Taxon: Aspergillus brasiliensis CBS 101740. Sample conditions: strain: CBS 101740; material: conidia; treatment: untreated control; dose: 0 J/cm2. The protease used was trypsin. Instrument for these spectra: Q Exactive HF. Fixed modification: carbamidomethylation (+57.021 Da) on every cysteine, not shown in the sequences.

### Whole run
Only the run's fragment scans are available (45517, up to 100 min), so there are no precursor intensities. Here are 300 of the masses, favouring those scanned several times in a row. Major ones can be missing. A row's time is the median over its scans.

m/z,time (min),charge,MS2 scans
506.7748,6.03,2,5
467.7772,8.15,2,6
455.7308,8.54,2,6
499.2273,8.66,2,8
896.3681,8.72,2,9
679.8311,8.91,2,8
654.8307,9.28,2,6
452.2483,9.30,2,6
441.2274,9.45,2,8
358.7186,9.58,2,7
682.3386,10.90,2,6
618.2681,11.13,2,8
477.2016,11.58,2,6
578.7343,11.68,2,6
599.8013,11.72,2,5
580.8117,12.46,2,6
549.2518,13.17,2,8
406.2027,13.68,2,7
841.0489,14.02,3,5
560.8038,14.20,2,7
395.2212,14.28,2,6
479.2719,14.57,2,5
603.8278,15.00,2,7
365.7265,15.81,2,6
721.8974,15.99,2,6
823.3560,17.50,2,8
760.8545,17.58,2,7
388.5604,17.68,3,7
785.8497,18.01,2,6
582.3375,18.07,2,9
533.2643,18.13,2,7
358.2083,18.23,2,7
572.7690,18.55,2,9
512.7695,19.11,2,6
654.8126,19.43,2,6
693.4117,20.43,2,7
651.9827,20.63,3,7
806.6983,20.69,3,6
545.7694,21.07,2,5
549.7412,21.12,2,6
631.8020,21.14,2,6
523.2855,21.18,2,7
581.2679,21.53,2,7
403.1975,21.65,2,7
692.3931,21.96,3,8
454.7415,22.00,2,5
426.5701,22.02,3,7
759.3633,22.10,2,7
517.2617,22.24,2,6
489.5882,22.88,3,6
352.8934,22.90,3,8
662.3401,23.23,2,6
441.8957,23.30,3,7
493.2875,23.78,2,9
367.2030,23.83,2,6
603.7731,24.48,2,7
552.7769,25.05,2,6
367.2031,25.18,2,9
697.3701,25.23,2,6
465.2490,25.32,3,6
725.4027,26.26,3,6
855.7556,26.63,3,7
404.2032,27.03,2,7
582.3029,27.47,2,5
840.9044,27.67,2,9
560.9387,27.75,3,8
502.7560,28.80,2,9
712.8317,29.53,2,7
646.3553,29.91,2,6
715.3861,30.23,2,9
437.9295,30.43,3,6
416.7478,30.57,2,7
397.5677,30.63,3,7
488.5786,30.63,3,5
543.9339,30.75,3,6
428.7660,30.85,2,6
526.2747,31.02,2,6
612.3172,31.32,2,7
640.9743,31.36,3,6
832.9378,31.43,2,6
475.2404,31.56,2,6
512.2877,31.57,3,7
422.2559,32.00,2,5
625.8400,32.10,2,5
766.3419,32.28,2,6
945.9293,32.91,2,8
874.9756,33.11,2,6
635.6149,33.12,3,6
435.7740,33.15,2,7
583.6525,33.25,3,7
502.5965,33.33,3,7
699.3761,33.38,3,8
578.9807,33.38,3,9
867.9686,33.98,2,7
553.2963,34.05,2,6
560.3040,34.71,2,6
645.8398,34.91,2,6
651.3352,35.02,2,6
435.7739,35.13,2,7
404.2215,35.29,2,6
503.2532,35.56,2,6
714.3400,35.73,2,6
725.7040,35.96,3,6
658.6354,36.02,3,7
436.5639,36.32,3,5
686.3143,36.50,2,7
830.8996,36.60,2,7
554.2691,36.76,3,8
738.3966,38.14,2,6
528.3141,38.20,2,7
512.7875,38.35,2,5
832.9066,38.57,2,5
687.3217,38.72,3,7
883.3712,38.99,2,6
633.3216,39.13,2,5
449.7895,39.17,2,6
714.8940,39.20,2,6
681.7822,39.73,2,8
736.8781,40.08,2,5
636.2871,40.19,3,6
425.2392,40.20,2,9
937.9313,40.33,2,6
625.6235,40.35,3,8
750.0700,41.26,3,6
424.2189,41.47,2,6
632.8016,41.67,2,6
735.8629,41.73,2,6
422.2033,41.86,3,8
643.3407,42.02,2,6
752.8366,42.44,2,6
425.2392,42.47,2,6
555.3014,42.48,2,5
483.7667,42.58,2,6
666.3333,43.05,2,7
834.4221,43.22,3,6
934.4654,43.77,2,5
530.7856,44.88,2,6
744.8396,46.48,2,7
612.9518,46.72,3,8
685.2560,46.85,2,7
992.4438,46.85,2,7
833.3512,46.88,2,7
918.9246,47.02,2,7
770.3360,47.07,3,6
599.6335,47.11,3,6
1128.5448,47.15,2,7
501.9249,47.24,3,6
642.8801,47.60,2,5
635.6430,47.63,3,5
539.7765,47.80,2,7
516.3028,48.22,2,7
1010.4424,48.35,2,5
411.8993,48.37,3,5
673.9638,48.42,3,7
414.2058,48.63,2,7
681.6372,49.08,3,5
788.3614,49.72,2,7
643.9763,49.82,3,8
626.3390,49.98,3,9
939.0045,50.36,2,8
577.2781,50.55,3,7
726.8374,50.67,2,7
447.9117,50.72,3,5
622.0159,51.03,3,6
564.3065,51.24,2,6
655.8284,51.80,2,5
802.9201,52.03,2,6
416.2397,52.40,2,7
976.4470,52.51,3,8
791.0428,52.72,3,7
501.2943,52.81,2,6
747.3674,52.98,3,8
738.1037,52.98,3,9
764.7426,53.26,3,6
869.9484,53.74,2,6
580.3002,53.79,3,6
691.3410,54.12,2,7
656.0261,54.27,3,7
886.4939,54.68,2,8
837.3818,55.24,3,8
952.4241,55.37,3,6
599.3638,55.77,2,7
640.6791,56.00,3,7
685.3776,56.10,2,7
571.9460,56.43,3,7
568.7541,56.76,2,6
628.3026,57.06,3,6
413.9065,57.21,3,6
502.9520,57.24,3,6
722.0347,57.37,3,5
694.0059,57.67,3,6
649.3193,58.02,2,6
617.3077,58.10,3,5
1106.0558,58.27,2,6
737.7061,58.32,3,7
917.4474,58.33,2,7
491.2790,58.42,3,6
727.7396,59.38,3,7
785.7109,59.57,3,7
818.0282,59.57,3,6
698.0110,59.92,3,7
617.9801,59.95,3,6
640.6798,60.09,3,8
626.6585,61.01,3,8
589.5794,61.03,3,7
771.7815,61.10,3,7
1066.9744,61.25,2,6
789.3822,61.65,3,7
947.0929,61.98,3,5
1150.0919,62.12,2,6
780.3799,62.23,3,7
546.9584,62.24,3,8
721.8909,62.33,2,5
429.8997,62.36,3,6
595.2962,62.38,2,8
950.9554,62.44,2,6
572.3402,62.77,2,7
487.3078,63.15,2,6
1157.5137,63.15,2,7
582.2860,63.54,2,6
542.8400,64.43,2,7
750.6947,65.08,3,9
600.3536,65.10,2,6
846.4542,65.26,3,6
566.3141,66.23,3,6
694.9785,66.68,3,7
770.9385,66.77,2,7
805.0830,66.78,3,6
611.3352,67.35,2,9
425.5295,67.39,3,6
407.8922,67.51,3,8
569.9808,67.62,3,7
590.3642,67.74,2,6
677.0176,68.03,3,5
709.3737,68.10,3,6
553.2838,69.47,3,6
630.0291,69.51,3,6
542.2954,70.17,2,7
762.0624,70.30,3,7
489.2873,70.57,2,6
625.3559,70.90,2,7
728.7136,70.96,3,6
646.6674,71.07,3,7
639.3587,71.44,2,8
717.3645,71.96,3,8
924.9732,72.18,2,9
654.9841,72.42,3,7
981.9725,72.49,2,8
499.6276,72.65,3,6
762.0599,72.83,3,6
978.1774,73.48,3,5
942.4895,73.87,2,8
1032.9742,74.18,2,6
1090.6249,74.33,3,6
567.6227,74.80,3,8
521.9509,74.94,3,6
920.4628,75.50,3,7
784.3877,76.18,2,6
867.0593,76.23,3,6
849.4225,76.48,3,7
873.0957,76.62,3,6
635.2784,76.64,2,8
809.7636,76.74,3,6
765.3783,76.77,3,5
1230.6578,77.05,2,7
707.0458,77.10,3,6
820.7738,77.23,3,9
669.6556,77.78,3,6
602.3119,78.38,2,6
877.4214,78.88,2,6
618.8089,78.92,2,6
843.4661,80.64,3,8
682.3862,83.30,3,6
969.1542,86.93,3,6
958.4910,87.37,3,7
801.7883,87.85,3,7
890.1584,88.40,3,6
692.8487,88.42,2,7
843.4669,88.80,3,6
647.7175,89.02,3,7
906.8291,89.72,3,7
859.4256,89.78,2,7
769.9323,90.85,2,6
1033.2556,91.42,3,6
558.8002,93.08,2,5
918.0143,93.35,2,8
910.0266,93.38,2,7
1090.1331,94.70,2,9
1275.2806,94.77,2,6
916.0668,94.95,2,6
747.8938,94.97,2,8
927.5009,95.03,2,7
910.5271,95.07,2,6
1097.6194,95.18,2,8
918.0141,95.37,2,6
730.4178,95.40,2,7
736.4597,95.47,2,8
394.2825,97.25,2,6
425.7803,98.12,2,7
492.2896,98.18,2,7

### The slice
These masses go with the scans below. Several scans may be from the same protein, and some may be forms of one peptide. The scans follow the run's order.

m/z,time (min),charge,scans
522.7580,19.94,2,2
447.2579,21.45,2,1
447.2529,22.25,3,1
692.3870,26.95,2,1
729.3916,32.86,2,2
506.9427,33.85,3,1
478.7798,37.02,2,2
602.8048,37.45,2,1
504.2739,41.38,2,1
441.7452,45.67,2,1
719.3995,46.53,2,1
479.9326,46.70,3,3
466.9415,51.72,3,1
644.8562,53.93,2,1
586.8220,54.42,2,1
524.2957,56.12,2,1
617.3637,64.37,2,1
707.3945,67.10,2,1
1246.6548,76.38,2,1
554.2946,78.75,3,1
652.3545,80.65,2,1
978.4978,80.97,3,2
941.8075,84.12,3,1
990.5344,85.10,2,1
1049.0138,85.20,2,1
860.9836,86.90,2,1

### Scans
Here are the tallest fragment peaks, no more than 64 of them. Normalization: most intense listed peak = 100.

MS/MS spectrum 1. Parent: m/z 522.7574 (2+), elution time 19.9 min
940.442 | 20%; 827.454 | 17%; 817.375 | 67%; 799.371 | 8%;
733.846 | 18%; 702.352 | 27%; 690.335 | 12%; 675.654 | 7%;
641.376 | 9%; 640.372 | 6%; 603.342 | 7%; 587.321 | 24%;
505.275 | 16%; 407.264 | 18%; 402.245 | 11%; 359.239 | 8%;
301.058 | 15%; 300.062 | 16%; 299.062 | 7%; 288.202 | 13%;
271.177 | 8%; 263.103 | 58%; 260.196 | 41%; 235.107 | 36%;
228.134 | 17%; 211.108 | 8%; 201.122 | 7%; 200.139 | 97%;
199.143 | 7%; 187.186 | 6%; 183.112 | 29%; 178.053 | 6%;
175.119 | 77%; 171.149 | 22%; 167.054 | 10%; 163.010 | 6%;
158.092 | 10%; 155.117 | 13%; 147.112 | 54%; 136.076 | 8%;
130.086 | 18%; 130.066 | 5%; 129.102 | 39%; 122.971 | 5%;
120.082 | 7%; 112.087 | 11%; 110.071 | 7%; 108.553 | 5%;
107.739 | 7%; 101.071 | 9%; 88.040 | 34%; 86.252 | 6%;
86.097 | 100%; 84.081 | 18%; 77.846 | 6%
Peptide: NLDDNNALR
Match probability: 99%
Close rivals: none found
Protein: Pentafunctional AROM polypeptide (ASPBRDRAFT_506980, A0A1L9UP61)
Ion assignments: y1 = 175.119, y2 = 288.202, y3 = 359.239, y5 = 587.321, y6 = 702.352, y7 = 817.375, b2 = 228.134, y1-NH3 = 158.092, y2-NH3 = 271.177, y7-H2O = 799.371, b2-NH3 = 211.108, a2 = 200.139, imm(L/I) = 86.097, imm(D) = 88.040, imm(R-NH3) = 112.087

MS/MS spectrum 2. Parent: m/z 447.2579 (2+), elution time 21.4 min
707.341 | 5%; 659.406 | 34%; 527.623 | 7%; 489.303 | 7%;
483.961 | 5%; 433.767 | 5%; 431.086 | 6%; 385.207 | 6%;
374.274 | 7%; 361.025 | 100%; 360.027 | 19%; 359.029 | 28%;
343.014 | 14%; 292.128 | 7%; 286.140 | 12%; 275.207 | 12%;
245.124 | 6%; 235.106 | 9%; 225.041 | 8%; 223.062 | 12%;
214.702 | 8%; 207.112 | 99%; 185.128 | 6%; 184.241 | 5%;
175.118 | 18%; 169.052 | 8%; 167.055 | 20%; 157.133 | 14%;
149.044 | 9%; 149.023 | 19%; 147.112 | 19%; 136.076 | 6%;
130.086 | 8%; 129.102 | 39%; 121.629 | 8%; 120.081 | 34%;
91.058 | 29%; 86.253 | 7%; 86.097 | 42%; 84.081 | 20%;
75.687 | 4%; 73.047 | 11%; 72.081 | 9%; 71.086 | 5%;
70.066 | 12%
Peptide: SFGIDVKK
Match probability: 99%
Close rivals: none found
Protein: Pentafunctional AROM polypeptide (ASPBRDRAFT_506980, A0A1L9UP61)
Ion assignments: y1 = 147.112, y2 = 275.207, y3 = 374.274, y4 = 489.303, y6 = 659.406, b2 = 235.106, b3 = 292.128, y1-H2O = 129.102, y1-NH3 = 130.086, a2 = 207.112, int(GID) = 286.140, int(GIDV) = 385.207, imm(V) = 72.081, imm(K-NH3) = 84.081, imm(L/I) = 86.097, imm(F) = 120.081

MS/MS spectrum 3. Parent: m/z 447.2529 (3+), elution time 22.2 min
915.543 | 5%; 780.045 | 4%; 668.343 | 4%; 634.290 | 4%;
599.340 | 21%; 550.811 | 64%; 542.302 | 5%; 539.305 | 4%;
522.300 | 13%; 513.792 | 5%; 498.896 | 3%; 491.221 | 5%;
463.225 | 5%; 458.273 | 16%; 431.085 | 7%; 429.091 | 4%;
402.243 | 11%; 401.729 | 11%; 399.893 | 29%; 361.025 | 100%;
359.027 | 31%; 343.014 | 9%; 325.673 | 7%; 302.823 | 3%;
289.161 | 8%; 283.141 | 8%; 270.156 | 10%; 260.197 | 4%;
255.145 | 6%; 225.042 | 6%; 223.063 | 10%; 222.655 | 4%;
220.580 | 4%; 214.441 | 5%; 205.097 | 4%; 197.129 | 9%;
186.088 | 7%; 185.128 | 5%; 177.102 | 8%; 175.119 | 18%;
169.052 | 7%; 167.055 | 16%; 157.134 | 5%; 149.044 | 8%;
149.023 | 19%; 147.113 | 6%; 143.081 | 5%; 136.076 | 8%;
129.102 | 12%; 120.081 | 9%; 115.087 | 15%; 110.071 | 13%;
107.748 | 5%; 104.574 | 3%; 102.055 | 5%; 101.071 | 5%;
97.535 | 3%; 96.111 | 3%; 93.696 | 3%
Peptide: AAPGQLSAAEIRR
Match probability: 99%
Close rivals: none found
Protein: Pentafunctional AROM polypeptide (ASPBRDRAFT_506980, A0A1L9UP61)
Ion assignments: y1 = 175.119, y3++ = 222.655, y7++ = 401.729, y8 = 915.543, y8++ = 458.273, y9++ = 522.300, y10++ = 550.811, y11++ = 599.340, y11+++ = 399.893, b2 = 143.081, y9-NH3++ = 513.792, y10-NH3++ = 542.302, a2 = 115.087, int(PGQ) = 283.141, imm(Q) = 101.071, imm(E) = 102.055

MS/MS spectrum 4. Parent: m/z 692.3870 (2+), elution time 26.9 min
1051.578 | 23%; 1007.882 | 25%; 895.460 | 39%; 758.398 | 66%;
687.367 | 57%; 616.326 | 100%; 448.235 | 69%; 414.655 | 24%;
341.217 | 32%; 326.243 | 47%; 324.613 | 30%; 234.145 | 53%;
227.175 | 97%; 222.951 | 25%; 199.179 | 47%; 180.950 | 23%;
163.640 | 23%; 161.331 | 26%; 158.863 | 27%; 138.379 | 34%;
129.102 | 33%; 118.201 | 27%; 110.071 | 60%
Peptide: LLVYHAAPGEVSK
Match probability: 99%
Close rivals: none found
Protein: Pentafunctional AROM polypeptide (ASPBRDRAFT_506980, A0A1L9UP61)
Ion assignments: y2 = 234.145, y6 = 616.326, y7 = 687.367, y8 = 758.398, y9 = 895.460, y9++ = 448.235, b2 = 227.175, b3 = 326.243, y1-H2O = 129.102, a2 = 199.179, imm(H) = 110.071

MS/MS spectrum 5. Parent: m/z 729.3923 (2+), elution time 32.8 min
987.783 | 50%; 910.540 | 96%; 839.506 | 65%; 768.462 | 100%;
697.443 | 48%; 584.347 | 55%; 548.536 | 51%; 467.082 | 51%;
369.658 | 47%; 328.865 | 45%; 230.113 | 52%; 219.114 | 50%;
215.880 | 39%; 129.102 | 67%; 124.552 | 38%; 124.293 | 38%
Peptide: AFEEAAAAISPKPR
Match probability: 90%
Close rivals: none found
Protein: Pentafunctional AROM polypeptide (ASPBRDRAFT_506980, A0A1L9UP61)
Ion assignments: y5 = 584.347, y6 = 697.443, y7 = 768.462, y8 = 839.506, y9 = 910.540, b2 = 219.114

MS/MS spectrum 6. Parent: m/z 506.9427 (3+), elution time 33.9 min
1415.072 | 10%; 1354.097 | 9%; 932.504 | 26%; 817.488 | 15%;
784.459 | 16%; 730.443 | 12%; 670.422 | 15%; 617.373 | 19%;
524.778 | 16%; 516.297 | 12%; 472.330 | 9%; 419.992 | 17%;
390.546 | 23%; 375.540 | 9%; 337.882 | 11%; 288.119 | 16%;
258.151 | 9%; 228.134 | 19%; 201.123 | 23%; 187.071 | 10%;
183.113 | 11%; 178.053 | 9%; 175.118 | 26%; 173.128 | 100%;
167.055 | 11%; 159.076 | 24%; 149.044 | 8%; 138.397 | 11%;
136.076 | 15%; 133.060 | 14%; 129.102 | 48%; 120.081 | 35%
Peptide: TVTGEVDSLSNIKR
Match probability: 99%
Close rivals: none found
Protein: Pentafunctional AROM polypeptide (ASPBRDRAFT_506980, A0A1L9UP61)
Ion assignments: y1 = 175.118, y5 = 617.373, y6 = 730.443, y7 = 817.488, y8 = 932.504, y9++ = 516.297, b2 = 201.123, b2-H2O = 183.113, a2 = 173.128, int(TG) = 159.076, int(GE) = 187.071, int(NI) = 228.134, int(TGE) = 288.119

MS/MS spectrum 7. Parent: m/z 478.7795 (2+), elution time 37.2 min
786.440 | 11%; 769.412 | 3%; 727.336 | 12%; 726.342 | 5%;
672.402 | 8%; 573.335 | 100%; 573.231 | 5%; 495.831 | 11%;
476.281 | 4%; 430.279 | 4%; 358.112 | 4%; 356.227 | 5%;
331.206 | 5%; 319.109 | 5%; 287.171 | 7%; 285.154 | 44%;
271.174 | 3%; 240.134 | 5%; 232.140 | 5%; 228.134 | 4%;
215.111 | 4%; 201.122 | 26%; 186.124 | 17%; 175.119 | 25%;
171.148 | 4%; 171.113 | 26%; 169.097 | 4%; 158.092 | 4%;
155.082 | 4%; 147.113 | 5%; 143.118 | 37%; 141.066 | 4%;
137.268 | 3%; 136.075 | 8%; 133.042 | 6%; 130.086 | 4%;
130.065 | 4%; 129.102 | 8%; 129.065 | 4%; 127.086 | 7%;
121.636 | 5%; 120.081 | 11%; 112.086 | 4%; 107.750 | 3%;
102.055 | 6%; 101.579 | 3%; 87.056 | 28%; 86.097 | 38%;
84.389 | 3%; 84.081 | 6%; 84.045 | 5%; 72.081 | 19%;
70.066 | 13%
Peptide: GLNVPSTLR
Match probability: 98%
Close rivals: none found
Protein: Peptidase S59 domain-containing protein (ASPBRDRAFT_178904, A0A1L9UH29)
Ion assignments: y1 = 175.119, y4 = 476.281, y5 = 573.335, y5++ = 287.171, y6 = 672.402, y7 = 786.440, b2 = 171.113, b3 = 285.154, y1-NH3 = 158.092, y2-NH3 = 271.174, y7-NH3 = 769.412, a2 = 143.118, int(LN) = 228.134, imm(P) = 70.066, imm(V) = 72.081, imm(L/I) = 86.097, imm(N) = 87.056, imm(R-NH3) = 112.086

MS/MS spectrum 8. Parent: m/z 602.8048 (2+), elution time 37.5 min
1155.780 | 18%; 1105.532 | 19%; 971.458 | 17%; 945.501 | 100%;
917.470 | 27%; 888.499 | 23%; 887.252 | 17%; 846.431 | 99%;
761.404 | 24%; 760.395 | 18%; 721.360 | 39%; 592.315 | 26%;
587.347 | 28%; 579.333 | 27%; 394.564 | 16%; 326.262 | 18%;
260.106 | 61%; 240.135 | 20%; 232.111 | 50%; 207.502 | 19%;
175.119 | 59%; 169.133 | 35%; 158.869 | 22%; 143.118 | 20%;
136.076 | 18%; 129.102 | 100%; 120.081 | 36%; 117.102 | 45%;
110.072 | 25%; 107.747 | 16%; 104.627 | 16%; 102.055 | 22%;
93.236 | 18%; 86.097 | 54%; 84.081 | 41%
Peptide: VCVGSDAVELR
Match probability: 85%
Close rivals: none of these [15%]
Protein: Pentafunctional AROM polypeptide (ASPBRDRAFT_506980, A0A1L9UP61)
Ion assignments: y1 = 175.119, y5 = 587.347, y8 = 846.431, y9 = 945.501, y10 = 1105.532, b2 = 260.106, a2 = 232.111, imm(L/I) = 86.097, imm(E) = 102.055

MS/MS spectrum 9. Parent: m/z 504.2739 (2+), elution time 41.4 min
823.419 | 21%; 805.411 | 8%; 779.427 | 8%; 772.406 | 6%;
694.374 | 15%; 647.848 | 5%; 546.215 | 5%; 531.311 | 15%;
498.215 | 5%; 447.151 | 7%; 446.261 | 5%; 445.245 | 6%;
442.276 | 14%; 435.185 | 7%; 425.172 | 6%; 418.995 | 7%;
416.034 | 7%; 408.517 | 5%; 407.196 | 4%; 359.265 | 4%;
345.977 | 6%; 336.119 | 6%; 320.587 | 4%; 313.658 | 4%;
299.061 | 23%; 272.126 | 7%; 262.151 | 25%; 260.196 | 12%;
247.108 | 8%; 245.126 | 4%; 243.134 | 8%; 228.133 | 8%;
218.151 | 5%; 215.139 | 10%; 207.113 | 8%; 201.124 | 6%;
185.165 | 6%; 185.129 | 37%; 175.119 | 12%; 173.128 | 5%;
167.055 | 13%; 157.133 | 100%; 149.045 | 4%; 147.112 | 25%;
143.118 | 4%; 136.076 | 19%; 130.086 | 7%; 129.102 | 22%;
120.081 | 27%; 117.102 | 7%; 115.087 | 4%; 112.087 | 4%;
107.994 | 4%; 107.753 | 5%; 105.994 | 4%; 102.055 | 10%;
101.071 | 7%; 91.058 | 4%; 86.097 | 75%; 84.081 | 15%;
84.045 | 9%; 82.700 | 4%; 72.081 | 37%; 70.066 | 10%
Peptide: ALEYGDVIK
Match probability: 99%
Close rivals: none found
Protein: Pentafunctional AROM polypeptide (ASPBRDRAFT_506980, A0A1L9UP61)
Ion assignments: y1 = 147.112, y2 = 260.196, y3 = 359.265, y5 = 531.311, y6 = 694.374, y7 = 823.419, b2 = 185.129, y1-H2O = 129.102, y1-NH3 = 130.086, y7-H2O = 805.411, a2 = 157.133, int(LE-CO) = 215.139, int(LE) = 243.134, int(GDV) = 272.126, int(YGD) = 336.119, int(YGDV) = 435.185, imm(V) = 72.081, imm(E-H2O) = 84.045, imm(K-NH3) = 84.081, imm(L/I) = 86.097, imm(E) = 102.055, imm(Y) = 136.076

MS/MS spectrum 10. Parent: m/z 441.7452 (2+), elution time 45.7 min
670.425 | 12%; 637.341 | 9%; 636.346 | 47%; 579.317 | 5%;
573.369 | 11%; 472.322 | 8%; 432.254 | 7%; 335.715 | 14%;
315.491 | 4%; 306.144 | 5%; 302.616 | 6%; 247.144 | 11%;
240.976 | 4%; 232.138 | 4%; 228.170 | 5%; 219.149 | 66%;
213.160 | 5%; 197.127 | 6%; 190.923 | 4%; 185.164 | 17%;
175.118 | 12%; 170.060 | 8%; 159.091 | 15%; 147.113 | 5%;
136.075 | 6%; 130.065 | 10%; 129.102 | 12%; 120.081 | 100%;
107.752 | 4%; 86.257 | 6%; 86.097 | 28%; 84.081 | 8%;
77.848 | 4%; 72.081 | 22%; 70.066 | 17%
Peptide: FVGFTVGR
Match probability: 98%
Close rivals: none found
Protein: Peptidase S59 domain-containing protein (ASPBRDRAFT_178904, A0A1L9UH29)
Ion assignments: y1 = 175.118, y2 = 232.138, y4 = 432.254, y5 = 579.317, y6 = 636.346, b2 = 247.144, a2 = 219.149, int(GFT) = 306.144, imm(V) = 72.081, imm(F) = 120.081

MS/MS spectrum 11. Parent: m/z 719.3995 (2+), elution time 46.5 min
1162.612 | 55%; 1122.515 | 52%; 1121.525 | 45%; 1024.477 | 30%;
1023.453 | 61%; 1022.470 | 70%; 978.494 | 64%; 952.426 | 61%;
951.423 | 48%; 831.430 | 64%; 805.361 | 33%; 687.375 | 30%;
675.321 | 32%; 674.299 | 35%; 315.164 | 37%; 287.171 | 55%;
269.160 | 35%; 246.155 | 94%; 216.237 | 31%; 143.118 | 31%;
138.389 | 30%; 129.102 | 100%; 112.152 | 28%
Peptide: KFAIFGSPISQSR
Match probability: 90%
Close rivals: none found
Protein: Pentafunctional AROM polypeptide (ASPBRDRAFT_506980, A0A1L9UP61)
Ion assignments: y6 = 687.375, y8 = 831.430, y9 = 978.494, y11 = 1162.612

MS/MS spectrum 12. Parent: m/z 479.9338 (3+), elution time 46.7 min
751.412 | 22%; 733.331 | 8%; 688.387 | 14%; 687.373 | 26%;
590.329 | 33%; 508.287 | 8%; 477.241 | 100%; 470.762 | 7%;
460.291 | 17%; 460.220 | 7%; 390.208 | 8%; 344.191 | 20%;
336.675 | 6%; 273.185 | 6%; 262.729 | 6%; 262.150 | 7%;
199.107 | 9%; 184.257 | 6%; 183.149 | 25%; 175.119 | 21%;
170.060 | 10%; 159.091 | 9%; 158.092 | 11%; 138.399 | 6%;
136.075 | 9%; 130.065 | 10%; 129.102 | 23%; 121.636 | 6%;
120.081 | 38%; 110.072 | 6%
Peptide: KFAIFGSPISQSR
Match probability: 99%
Close rivals: none found
Protein: Pentafunctional AROM polypeptide (ASPBRDRAFT_506980, A0A1L9UP61)
Ion assignments: y1 = 175.119, y2 = 262.150, y3 = 390.208, y4 = 477.241, y5 = 590.329, y6 = 687.373, y6++ = 344.191, b4 = 460.291, b7 = 751.412, y1-NH3 = 158.092, y4-NH3 = 460.220, imm(F) = 120.081

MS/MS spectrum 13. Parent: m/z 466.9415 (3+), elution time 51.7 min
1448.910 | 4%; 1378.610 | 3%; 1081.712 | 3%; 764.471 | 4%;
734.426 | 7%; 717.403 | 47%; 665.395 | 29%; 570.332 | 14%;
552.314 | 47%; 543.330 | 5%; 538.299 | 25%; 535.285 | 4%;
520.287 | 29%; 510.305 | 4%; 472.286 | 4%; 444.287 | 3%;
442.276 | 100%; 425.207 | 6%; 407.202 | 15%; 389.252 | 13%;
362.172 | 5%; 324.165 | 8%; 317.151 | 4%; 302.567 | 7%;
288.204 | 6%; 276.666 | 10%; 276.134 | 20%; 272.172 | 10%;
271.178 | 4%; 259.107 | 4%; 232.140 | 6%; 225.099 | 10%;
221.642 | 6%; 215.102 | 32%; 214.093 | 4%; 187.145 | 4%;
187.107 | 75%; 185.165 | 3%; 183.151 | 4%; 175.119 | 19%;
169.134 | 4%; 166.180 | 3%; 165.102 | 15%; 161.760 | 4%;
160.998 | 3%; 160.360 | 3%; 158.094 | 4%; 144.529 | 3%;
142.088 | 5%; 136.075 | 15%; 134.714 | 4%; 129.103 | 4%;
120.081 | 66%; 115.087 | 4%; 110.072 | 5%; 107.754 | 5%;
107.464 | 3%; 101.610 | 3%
Peptide: SHVTLPVIYTIR
Match probability: 99%
Close rivals: none found
Protein: Pentafunctional AROM polypeptide (ASPBRDRAFT_506980, A0A1L9UP61)
Ion assignments: y1 = 175.119, y2 = 288.204, y3 = 389.252, y4 = 552.314, y5 = 665.395, y6 = 764.471, b2 = 225.099, b3 = 324.165, b4 = 425.207, b5 = 538.299, b7 = 734.426, y1-NH3 = 158.094, y2-NH3 = 271.178, y4-NH3 = 535.285, b4-H2O = 407.202, b5-H2O = 520.287, a5 = 510.305, imm(H) = 110.072, imm(Y) = 136.075

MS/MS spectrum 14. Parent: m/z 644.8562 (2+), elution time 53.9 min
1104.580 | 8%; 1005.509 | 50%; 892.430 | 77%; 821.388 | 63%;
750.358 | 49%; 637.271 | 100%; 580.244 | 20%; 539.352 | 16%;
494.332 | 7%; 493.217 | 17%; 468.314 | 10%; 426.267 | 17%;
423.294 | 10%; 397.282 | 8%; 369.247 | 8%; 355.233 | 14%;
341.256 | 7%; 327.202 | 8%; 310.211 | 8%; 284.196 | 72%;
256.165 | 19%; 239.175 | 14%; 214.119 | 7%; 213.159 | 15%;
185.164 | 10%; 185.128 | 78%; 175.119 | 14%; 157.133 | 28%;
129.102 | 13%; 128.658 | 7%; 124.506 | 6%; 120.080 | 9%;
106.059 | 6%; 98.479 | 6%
Peptide: ALVLAALGSGTCR
Match probability: 99%
Close rivals: none found
Protein: Pentafunctional AROM polypeptide (ASPBRDRAFT_506980, A0A1L9UP61)
Ion assignments: y1 = 175.119, y4 = 493.217, y5 = 580.244, y6 = 637.271, y7 = 750.358, y8 = 821.388, y9 = 892.430, y10 = 1005.509, y11 = 1104.580, b2 = 185.128, b3 = 284.196, b4 = 397.282, b5 = 468.314, b6 = 539.352, a2 = 157.133, int(LV-CO) = 185.164, int(LV) = 213.159, int(LAA) = 256.165, int(VLAA) = 355.233, int(LAAL) = 369.247

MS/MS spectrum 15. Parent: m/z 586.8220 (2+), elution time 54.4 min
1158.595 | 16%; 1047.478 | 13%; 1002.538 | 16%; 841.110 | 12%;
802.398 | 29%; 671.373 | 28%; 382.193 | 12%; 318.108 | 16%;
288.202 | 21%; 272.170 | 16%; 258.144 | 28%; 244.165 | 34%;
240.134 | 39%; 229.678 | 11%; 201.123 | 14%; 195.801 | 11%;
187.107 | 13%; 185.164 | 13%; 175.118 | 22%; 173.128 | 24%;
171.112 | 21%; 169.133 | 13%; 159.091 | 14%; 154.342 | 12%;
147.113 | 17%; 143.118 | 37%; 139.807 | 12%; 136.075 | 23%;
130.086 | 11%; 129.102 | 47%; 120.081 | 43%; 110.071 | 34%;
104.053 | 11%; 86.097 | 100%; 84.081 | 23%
Peptide: GLSLMGEIQPK
Match probability: 99%
Close rivals: none found
Protein: Pentafunctional AROM polypeptide (ASPBRDRAFT_506980, A0A1L9UP61)
Ion assignments: y1 = 147.113, y2 = 244.165, y6 = 671.373, y7 = 802.398, y9 = 1002.538, b2 = 171.112, b3 = 258.144, y1-H2O = 129.102, y1-NH3 = 130.086, b3-H2O = 240.134, a2 = 143.118, int(LS-CO) = 173.128, int(LS) = 201.123, imm(K-NH3) = 84.081, imm(L/I) = 86.097, imm(M) = 104.053

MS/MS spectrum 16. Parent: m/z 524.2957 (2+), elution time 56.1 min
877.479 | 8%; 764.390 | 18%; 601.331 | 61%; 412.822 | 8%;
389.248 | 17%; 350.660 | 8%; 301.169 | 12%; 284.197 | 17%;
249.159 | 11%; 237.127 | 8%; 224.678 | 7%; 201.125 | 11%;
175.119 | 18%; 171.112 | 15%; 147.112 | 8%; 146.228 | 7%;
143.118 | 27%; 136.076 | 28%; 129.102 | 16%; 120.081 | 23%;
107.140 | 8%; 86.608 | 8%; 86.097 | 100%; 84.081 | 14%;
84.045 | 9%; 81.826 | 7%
Peptide: GLLYPDLTR
Match probability: 99%
Close rivals: none found
Protein: Malic enzyme (ASPBRDRAFT_135941, A0A1L9U6Y8)
Ion assignments: y1 = 175.119, y3 = 389.248, y5 = 601.331, y5++ = 301.169, y6 = 764.390, y7 = 877.479, b2 = 171.112, b3 = 284.197, a2 = 143.118, imm(L/I) = 86.097, imm(Y) = 136.076

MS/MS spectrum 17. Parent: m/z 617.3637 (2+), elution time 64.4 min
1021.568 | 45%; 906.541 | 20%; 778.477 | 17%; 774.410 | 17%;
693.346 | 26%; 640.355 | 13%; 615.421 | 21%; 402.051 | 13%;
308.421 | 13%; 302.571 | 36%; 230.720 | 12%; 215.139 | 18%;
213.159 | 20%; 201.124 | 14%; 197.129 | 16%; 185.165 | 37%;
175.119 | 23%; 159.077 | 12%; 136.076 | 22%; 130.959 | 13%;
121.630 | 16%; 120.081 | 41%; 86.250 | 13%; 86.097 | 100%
Peptide: LVDQYTILLR
Match probability: 99%
Close rivals: none found
Protein: SURP motif domain-containing protein (ASPBRDRAFT_167938, A0A1L9V2Y2)
Ion assignments: y1 = 175.119, y5 = 615.421, y6 = 778.477, y7 = 906.541, y8 = 1021.568, b2 = 213.159, a2 = 185.165, int(TI-H2O) = 197.129, int(TI) = 215.139, imm(L/I) = 86.097, imm(Y) = 136.076

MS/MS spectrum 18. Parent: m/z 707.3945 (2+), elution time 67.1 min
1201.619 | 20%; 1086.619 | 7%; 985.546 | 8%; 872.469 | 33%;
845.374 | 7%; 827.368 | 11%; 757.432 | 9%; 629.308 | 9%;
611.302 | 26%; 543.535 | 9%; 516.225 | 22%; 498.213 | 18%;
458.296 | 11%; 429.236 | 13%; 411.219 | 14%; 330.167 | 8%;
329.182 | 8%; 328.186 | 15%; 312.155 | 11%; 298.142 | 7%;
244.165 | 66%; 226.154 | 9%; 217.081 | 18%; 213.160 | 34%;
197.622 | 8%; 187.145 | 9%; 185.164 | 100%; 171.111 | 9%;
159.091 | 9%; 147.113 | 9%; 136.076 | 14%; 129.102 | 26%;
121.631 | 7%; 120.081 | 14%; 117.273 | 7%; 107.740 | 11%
Peptide: IVDTIDALDTIPK
Match probability: 99%
Close rivals: none found
Protein: Pentafunctional AROM polypeptide (ASPBRDRAFT_506980, A0A1L9UP61)
Ion assignments: y1 = 147.113, y2 = 244.165, y4 = 458.296, y7 = 757.432, y8 = 872.469, y9 = 985.546, y10 = 1086.619, y11 = 1201.619, b2 = 213.160, b3 = 328.186, b4 = 429.236, y1-H2O = 129.102, y2-H2O = 226.154, b4-H2O = 411.219, a2 = 185.164, int(DT) = 217.081, int(DTI-H2O) = 312.155, int(DTI) = 330.167

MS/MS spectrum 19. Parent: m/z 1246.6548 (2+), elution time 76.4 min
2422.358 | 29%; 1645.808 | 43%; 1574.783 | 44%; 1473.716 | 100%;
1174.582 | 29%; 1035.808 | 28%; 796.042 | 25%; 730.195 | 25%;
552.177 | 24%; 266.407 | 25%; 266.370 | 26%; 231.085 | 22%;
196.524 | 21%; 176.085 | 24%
Peptide: FLTTVATLATPTSVDSNVLTGNNR
Match probability: 60%
Close rivals: none of these [40%]
Protein: Pentafunctional AROM polypeptide (ASPBRDRAFT_506980, A0A1L9UP61), if the peptide is right
Ion assignments: y14 = 1473.716, y15 = 1574.783, y16 = 1645.808

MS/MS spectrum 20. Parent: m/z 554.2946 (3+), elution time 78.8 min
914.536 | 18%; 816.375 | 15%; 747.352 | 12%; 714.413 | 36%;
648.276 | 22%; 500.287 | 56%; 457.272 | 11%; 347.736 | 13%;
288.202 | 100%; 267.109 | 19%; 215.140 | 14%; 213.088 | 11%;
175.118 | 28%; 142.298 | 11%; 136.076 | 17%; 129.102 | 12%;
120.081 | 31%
Peptide: EHSFFVSLTLPDLR
Match probability: 99%
Close rivals: none found
Protein: Pentafunctional AROM polypeptide (ASPBRDRAFT_506980, A0A1L9UP61)
Ion assignments: y1 = 175.118, y2 = 288.202, y4 = 500.287, y6 = 714.413, y8 = 914.536, b2 = 267.109, b5 = 648.276, b6 = 747.352, b7-H2O = 816.375, int(PD) = 213.088, int(LT) = 215.140, imm(F) = 120.081

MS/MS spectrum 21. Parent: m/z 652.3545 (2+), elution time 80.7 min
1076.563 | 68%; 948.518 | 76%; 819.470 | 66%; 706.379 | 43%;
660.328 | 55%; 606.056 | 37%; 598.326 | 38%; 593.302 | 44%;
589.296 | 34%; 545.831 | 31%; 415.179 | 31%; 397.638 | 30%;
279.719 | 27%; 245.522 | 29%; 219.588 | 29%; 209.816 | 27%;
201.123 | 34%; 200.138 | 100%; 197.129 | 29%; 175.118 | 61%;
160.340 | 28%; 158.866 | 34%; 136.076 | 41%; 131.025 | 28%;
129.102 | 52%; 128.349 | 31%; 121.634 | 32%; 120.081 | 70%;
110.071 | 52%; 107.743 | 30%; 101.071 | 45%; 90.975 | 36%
Peptide: NLQELLEFAAR
Match probability: 99%
Close rivals: none found
Protein: Enoyl reductase (ER) domain-containing protein (ASPBRDRAFT_47222, A0A1L9U9B4)
Ion assignments: y1 = 175.118, y5 = 593.302, y6 = 706.379, y7 = 819.470, y8 = 948.518, y9 = 1076.563, b5 = 598.326, a2 = 200.138, imm(Q) = 101.071, imm(F) = 120.081

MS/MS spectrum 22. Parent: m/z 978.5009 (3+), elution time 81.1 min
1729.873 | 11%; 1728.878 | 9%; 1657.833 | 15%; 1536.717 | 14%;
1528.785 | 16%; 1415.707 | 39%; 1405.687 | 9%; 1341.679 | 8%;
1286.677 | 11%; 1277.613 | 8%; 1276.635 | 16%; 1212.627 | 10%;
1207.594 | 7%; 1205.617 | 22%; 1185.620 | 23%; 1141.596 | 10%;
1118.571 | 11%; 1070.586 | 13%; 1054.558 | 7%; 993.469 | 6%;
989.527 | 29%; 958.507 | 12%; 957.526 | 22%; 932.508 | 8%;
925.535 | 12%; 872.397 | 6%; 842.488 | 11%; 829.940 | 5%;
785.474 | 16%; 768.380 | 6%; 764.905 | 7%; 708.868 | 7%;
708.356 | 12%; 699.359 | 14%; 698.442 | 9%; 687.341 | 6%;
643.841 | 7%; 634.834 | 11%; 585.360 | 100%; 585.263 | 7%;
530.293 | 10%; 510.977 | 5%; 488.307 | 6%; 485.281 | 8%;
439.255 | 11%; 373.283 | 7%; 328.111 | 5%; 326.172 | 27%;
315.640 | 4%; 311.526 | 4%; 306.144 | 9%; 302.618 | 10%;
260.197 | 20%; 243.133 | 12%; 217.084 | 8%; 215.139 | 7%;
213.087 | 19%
Peptide: TLNRPFLDLDTELEASEGM(ox)SIPDIIK
Match probability: 99%
Close rivals: none found
Protein: Pentafunctional AROM polypeptide (ASPBRDRAFT_506980, A0A1L9UP61)
Ion assignments: y2 = 260.197, y3 = 373.283, y4 = 488.307, y5 = 585.360, y6 = 698.442, y7 = 785.474, y8 = 932.508, y9 = 989.527, y10 = 1118.571, y11 = 1205.617, y12 = 1276.635, y13 = 1405.687, b2 = 215.139, b4 = 485.281, b7 = 842.488, b8 = 957.526, b9 = 1070.586, b10 = 1185.620, b11 = 1286.677, b11++ = 643.841, b12 = 1415.707, b12++ = 708.356, b13 = 1528.785, b13++ = 764.905, b14 = 1657.833, b15 = 1728.878, y9-CH4SO = 925.535, y13-CH4SO = 1341.679, b11-H2O++ = 634.834, b12-H2O++ = 699.359, int(PD) = 213.087, int(DT) = 217.084, int(EL) = 243.133, int(IPD) = 326.172, int(IPDI) = 439.255, b15 13C = 1729.873

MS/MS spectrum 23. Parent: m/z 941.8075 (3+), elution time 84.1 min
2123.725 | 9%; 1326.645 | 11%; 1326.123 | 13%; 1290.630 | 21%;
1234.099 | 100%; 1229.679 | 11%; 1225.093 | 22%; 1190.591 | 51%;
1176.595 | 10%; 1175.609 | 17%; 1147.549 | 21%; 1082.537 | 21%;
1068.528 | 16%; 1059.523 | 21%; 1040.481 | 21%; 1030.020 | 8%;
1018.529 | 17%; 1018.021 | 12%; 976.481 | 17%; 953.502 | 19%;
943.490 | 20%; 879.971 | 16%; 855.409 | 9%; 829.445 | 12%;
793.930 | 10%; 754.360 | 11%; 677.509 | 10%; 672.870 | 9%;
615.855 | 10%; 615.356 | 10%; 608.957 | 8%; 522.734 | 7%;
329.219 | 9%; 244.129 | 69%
Peptide: TAAISSEEEFTALEDNAETILSAVRR
Match probability: 90%
Close rivals: none found
Protein: Pentafunctional AROM polypeptide (ASPBRDRAFT_506980, A0A1L9UP61)
Ion assignments: y11 = 1229.679, y11++ = 615.356, y12++ = 672.870, y14++ = 793.930, y15++ = 829.445, y16++ = 879.971, y17++ = 953.502, y18++ = 1018.021, y19++ = 1082.537, y21++ = 1190.591, y22++ = 1234.099, y23++ = 1290.630, b3 = 244.129, y22-H2O++ = 1225.093, y11++ 13C = 615.855, y18++ 13C = 1018.529

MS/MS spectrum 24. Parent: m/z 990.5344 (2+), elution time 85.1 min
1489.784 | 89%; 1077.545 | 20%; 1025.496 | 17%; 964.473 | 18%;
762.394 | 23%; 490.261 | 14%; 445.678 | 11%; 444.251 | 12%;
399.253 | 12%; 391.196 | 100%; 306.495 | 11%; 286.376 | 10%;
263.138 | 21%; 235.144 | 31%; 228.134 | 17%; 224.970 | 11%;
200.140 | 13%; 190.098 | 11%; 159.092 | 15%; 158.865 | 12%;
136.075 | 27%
Peptide: YVQVPTTLLAMVDSSIGGK via the M+1 peak
Match probability: 90%
Close rivals: none found
Protein: Pentafunctional AROM polypeptide (ASPBRDRAFT_506980, A0A1L9UP61)
Ion assignments: y8 = 762.394, y10 = 964.473, y11 = 1077.545, y15 = 1489.784, b2 = 263.138, b3 = 391.196, b4 = 490.261, a2 = 235.144, int(VQ-CO) = 200.140, int(VQ) = 228.134, imm(Y) = 136.075

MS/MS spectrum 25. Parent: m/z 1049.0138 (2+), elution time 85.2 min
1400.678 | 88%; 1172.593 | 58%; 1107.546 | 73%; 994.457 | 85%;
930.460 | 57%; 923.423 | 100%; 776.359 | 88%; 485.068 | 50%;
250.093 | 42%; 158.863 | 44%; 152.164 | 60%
Peptide: SGIEFVDLEIAFPDEM(ox)LR
Match probability: 60%
Close rivals: none of these [40%]
Protein: Pentafunctional AROM polypeptide (ASPBRDRAFT_506980, A0A1L9UP61), if the peptide is right
Ion assignments: y6 = 776.359, y7 = 923.423, y8 = 994.457, y9 = 1107.546, y10-CH4SO = 1172.593

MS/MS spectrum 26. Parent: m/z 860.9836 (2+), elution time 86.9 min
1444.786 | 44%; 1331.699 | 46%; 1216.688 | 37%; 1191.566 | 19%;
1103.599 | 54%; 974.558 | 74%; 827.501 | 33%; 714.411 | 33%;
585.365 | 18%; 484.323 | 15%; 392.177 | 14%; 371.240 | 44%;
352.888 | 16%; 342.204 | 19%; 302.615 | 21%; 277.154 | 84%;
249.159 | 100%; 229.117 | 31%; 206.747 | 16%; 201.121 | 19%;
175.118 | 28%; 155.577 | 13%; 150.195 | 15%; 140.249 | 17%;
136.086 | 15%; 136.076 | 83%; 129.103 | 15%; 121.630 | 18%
Peptide: IYIDLEFLETLPVR
Match probability: 99%
Close rivals: none found
Protein: Pentafunctional AROM polypeptide (ASPBRDRAFT_506980, A0A1L9UP61)
Ion assignments: y1 = 175.118, y3 = 371.240, y4 = 484.323, y5 = 585.365, y6 = 714.411, y7 = 827.501, y8 = 974.558, y9 = 1103.599, y10 = 1216.688, y11 = 1331.699, y12 = 1444.786, b2 = 277.154, a2 = 249.159, int(ID-CO) = 201.121, int(ID) = 229.117, int(IDL) = 342.204, int(YID) = 392.177, imm(Y) = 136.076

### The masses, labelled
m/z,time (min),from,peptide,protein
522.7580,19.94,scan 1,NLDDNNALR,Pentafunctional AROM polypeptide (A0A1L9UP61)
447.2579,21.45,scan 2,SFGIDVKK,Pentafunctional AROM polypeptide (A0A1L9UP61)
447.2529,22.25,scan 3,AAPGQLSAAEIRR,Pentafunctional AROM polypeptide (A0A1L9UP61)
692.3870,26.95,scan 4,LLVYHAAPGEVSK,Pentafunctional AROM polypeptide (A0A1L9UP61)
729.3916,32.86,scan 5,AFEEAAAAISPKPR,Pentafunctional AROM polypeptide (A0A1L9UP61)
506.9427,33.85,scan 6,TVTGEVDSLSNIKR,Pentafunctional AROM polypeptide (A0A1L9UP61)
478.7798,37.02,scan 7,GLNVPSTLR,Peptidase S59 domain-containing protein (A0A1L9UH29)
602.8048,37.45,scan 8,VCVGSDAVELR,Pentafunctional AROM polypeptide (A0A1L9UP61)
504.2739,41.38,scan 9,ALEYGDVIK,Pentafunctional AROM polypeptide (A0A1L9UP61)
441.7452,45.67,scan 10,FVGFTVGR,Peptidase S59 domain-containing protein (A0A1L9UH29)
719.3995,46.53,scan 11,KFAIFGSPISQSR,Pentafunctional AROM polypeptide (A0A1L9UP61)
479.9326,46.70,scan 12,KFAIFGSPISQSR,Pentafunctional AROM polypeptide (A0A1L9UP61)
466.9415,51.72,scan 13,SHVTLPVIYTIR,Pentafunctional AROM polypeptide (A0A1L9UP61)
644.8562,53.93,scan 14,ALVLAALGSGTCR,Pentafunctional AROM polypeptide (A0A1L9UP61)
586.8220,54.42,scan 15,GLSLMGEIQPK,Pentafunctional AROM polypeptide (A0A1L9UP61)
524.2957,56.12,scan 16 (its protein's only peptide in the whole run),GLLYPDLTR,Malic enzyme (A0A1L9U6Y8) (rests on one peptide)
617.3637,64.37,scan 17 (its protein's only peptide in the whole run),LVDQYTILLR,SURP motif domain-containing protein (A0A1L9V2Y2) (rests on one peptide)
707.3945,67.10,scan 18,IVDTIDALDTIPK,Pentafunctional AROM polypeptide (A0A1L9UP61)
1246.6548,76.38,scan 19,FLTTVATLATPTSVDSNVLTGNNR (uncertain),"Pentafunctional AROM polypeptide (A0A1L9UP61), if the peptide is right"
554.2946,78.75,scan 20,EHSFFVSLTLPDLR,Pentafunctional AROM polypeptide (A0A1L9UP61)
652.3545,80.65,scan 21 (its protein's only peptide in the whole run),NLQELLEFAAR,Enoyl reductase (ER) domain-containing protein (A0A1L9U9B4) (rests on one peptide)
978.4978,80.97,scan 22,TLNRPFLDLDTELEASEGM(ox)SIPDIIK,Pentafunctional AROM polypeptide (A0A1L9UP61)
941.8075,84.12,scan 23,TAAISSEEEFTALEDNAETILSAVRR,Pentafunctional AROM polypeptide (A0A1L9UP61)
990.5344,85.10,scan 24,YVQVPTTLLAMVDSSIGGK via the M+1 peak,Pentafunctional AROM polypeptide (A0A1L9UP61)
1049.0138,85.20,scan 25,SGIEFVDLEIAFPDEM(ox)LR (uncertain),"Pentafunctional AROM polypeptide (A0A1L9UP61), if the peptide is right"
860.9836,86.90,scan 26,IYIDLEFLETLPVR,Pentafunctional AROM polypeptide (A0A1L9UP61)

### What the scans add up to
- Scans 1, 2, 3, 4, 5, 6, 8, 9, 11, 12, 13, 14, 15, 18, 20, 22, 23, 24 and 26: 18 peptides of Pentafunctional AROM polypeptide (ASPBRDRAFT_506980, A0A1L9UP61). These scans cover residues 59-85, 135-153, 174-187, 199-224, 422-434, 611-618, 888-913, 1036-1049, 1051-1064, 1073-1083, 1111-1122, 1201-1209, 1216-1224, 1269-1305 and 1466-1478 of its 1588 residues. Scans 19 and 25 may belong here too.
- Scans 7 and 10: 2 peptides of Peptidase S59 domain-containing protein (ASPBRDRAFT_178904, A0A1L9UH29). These scans cover residues 936-943 and 992-1000 of its 1990 residues.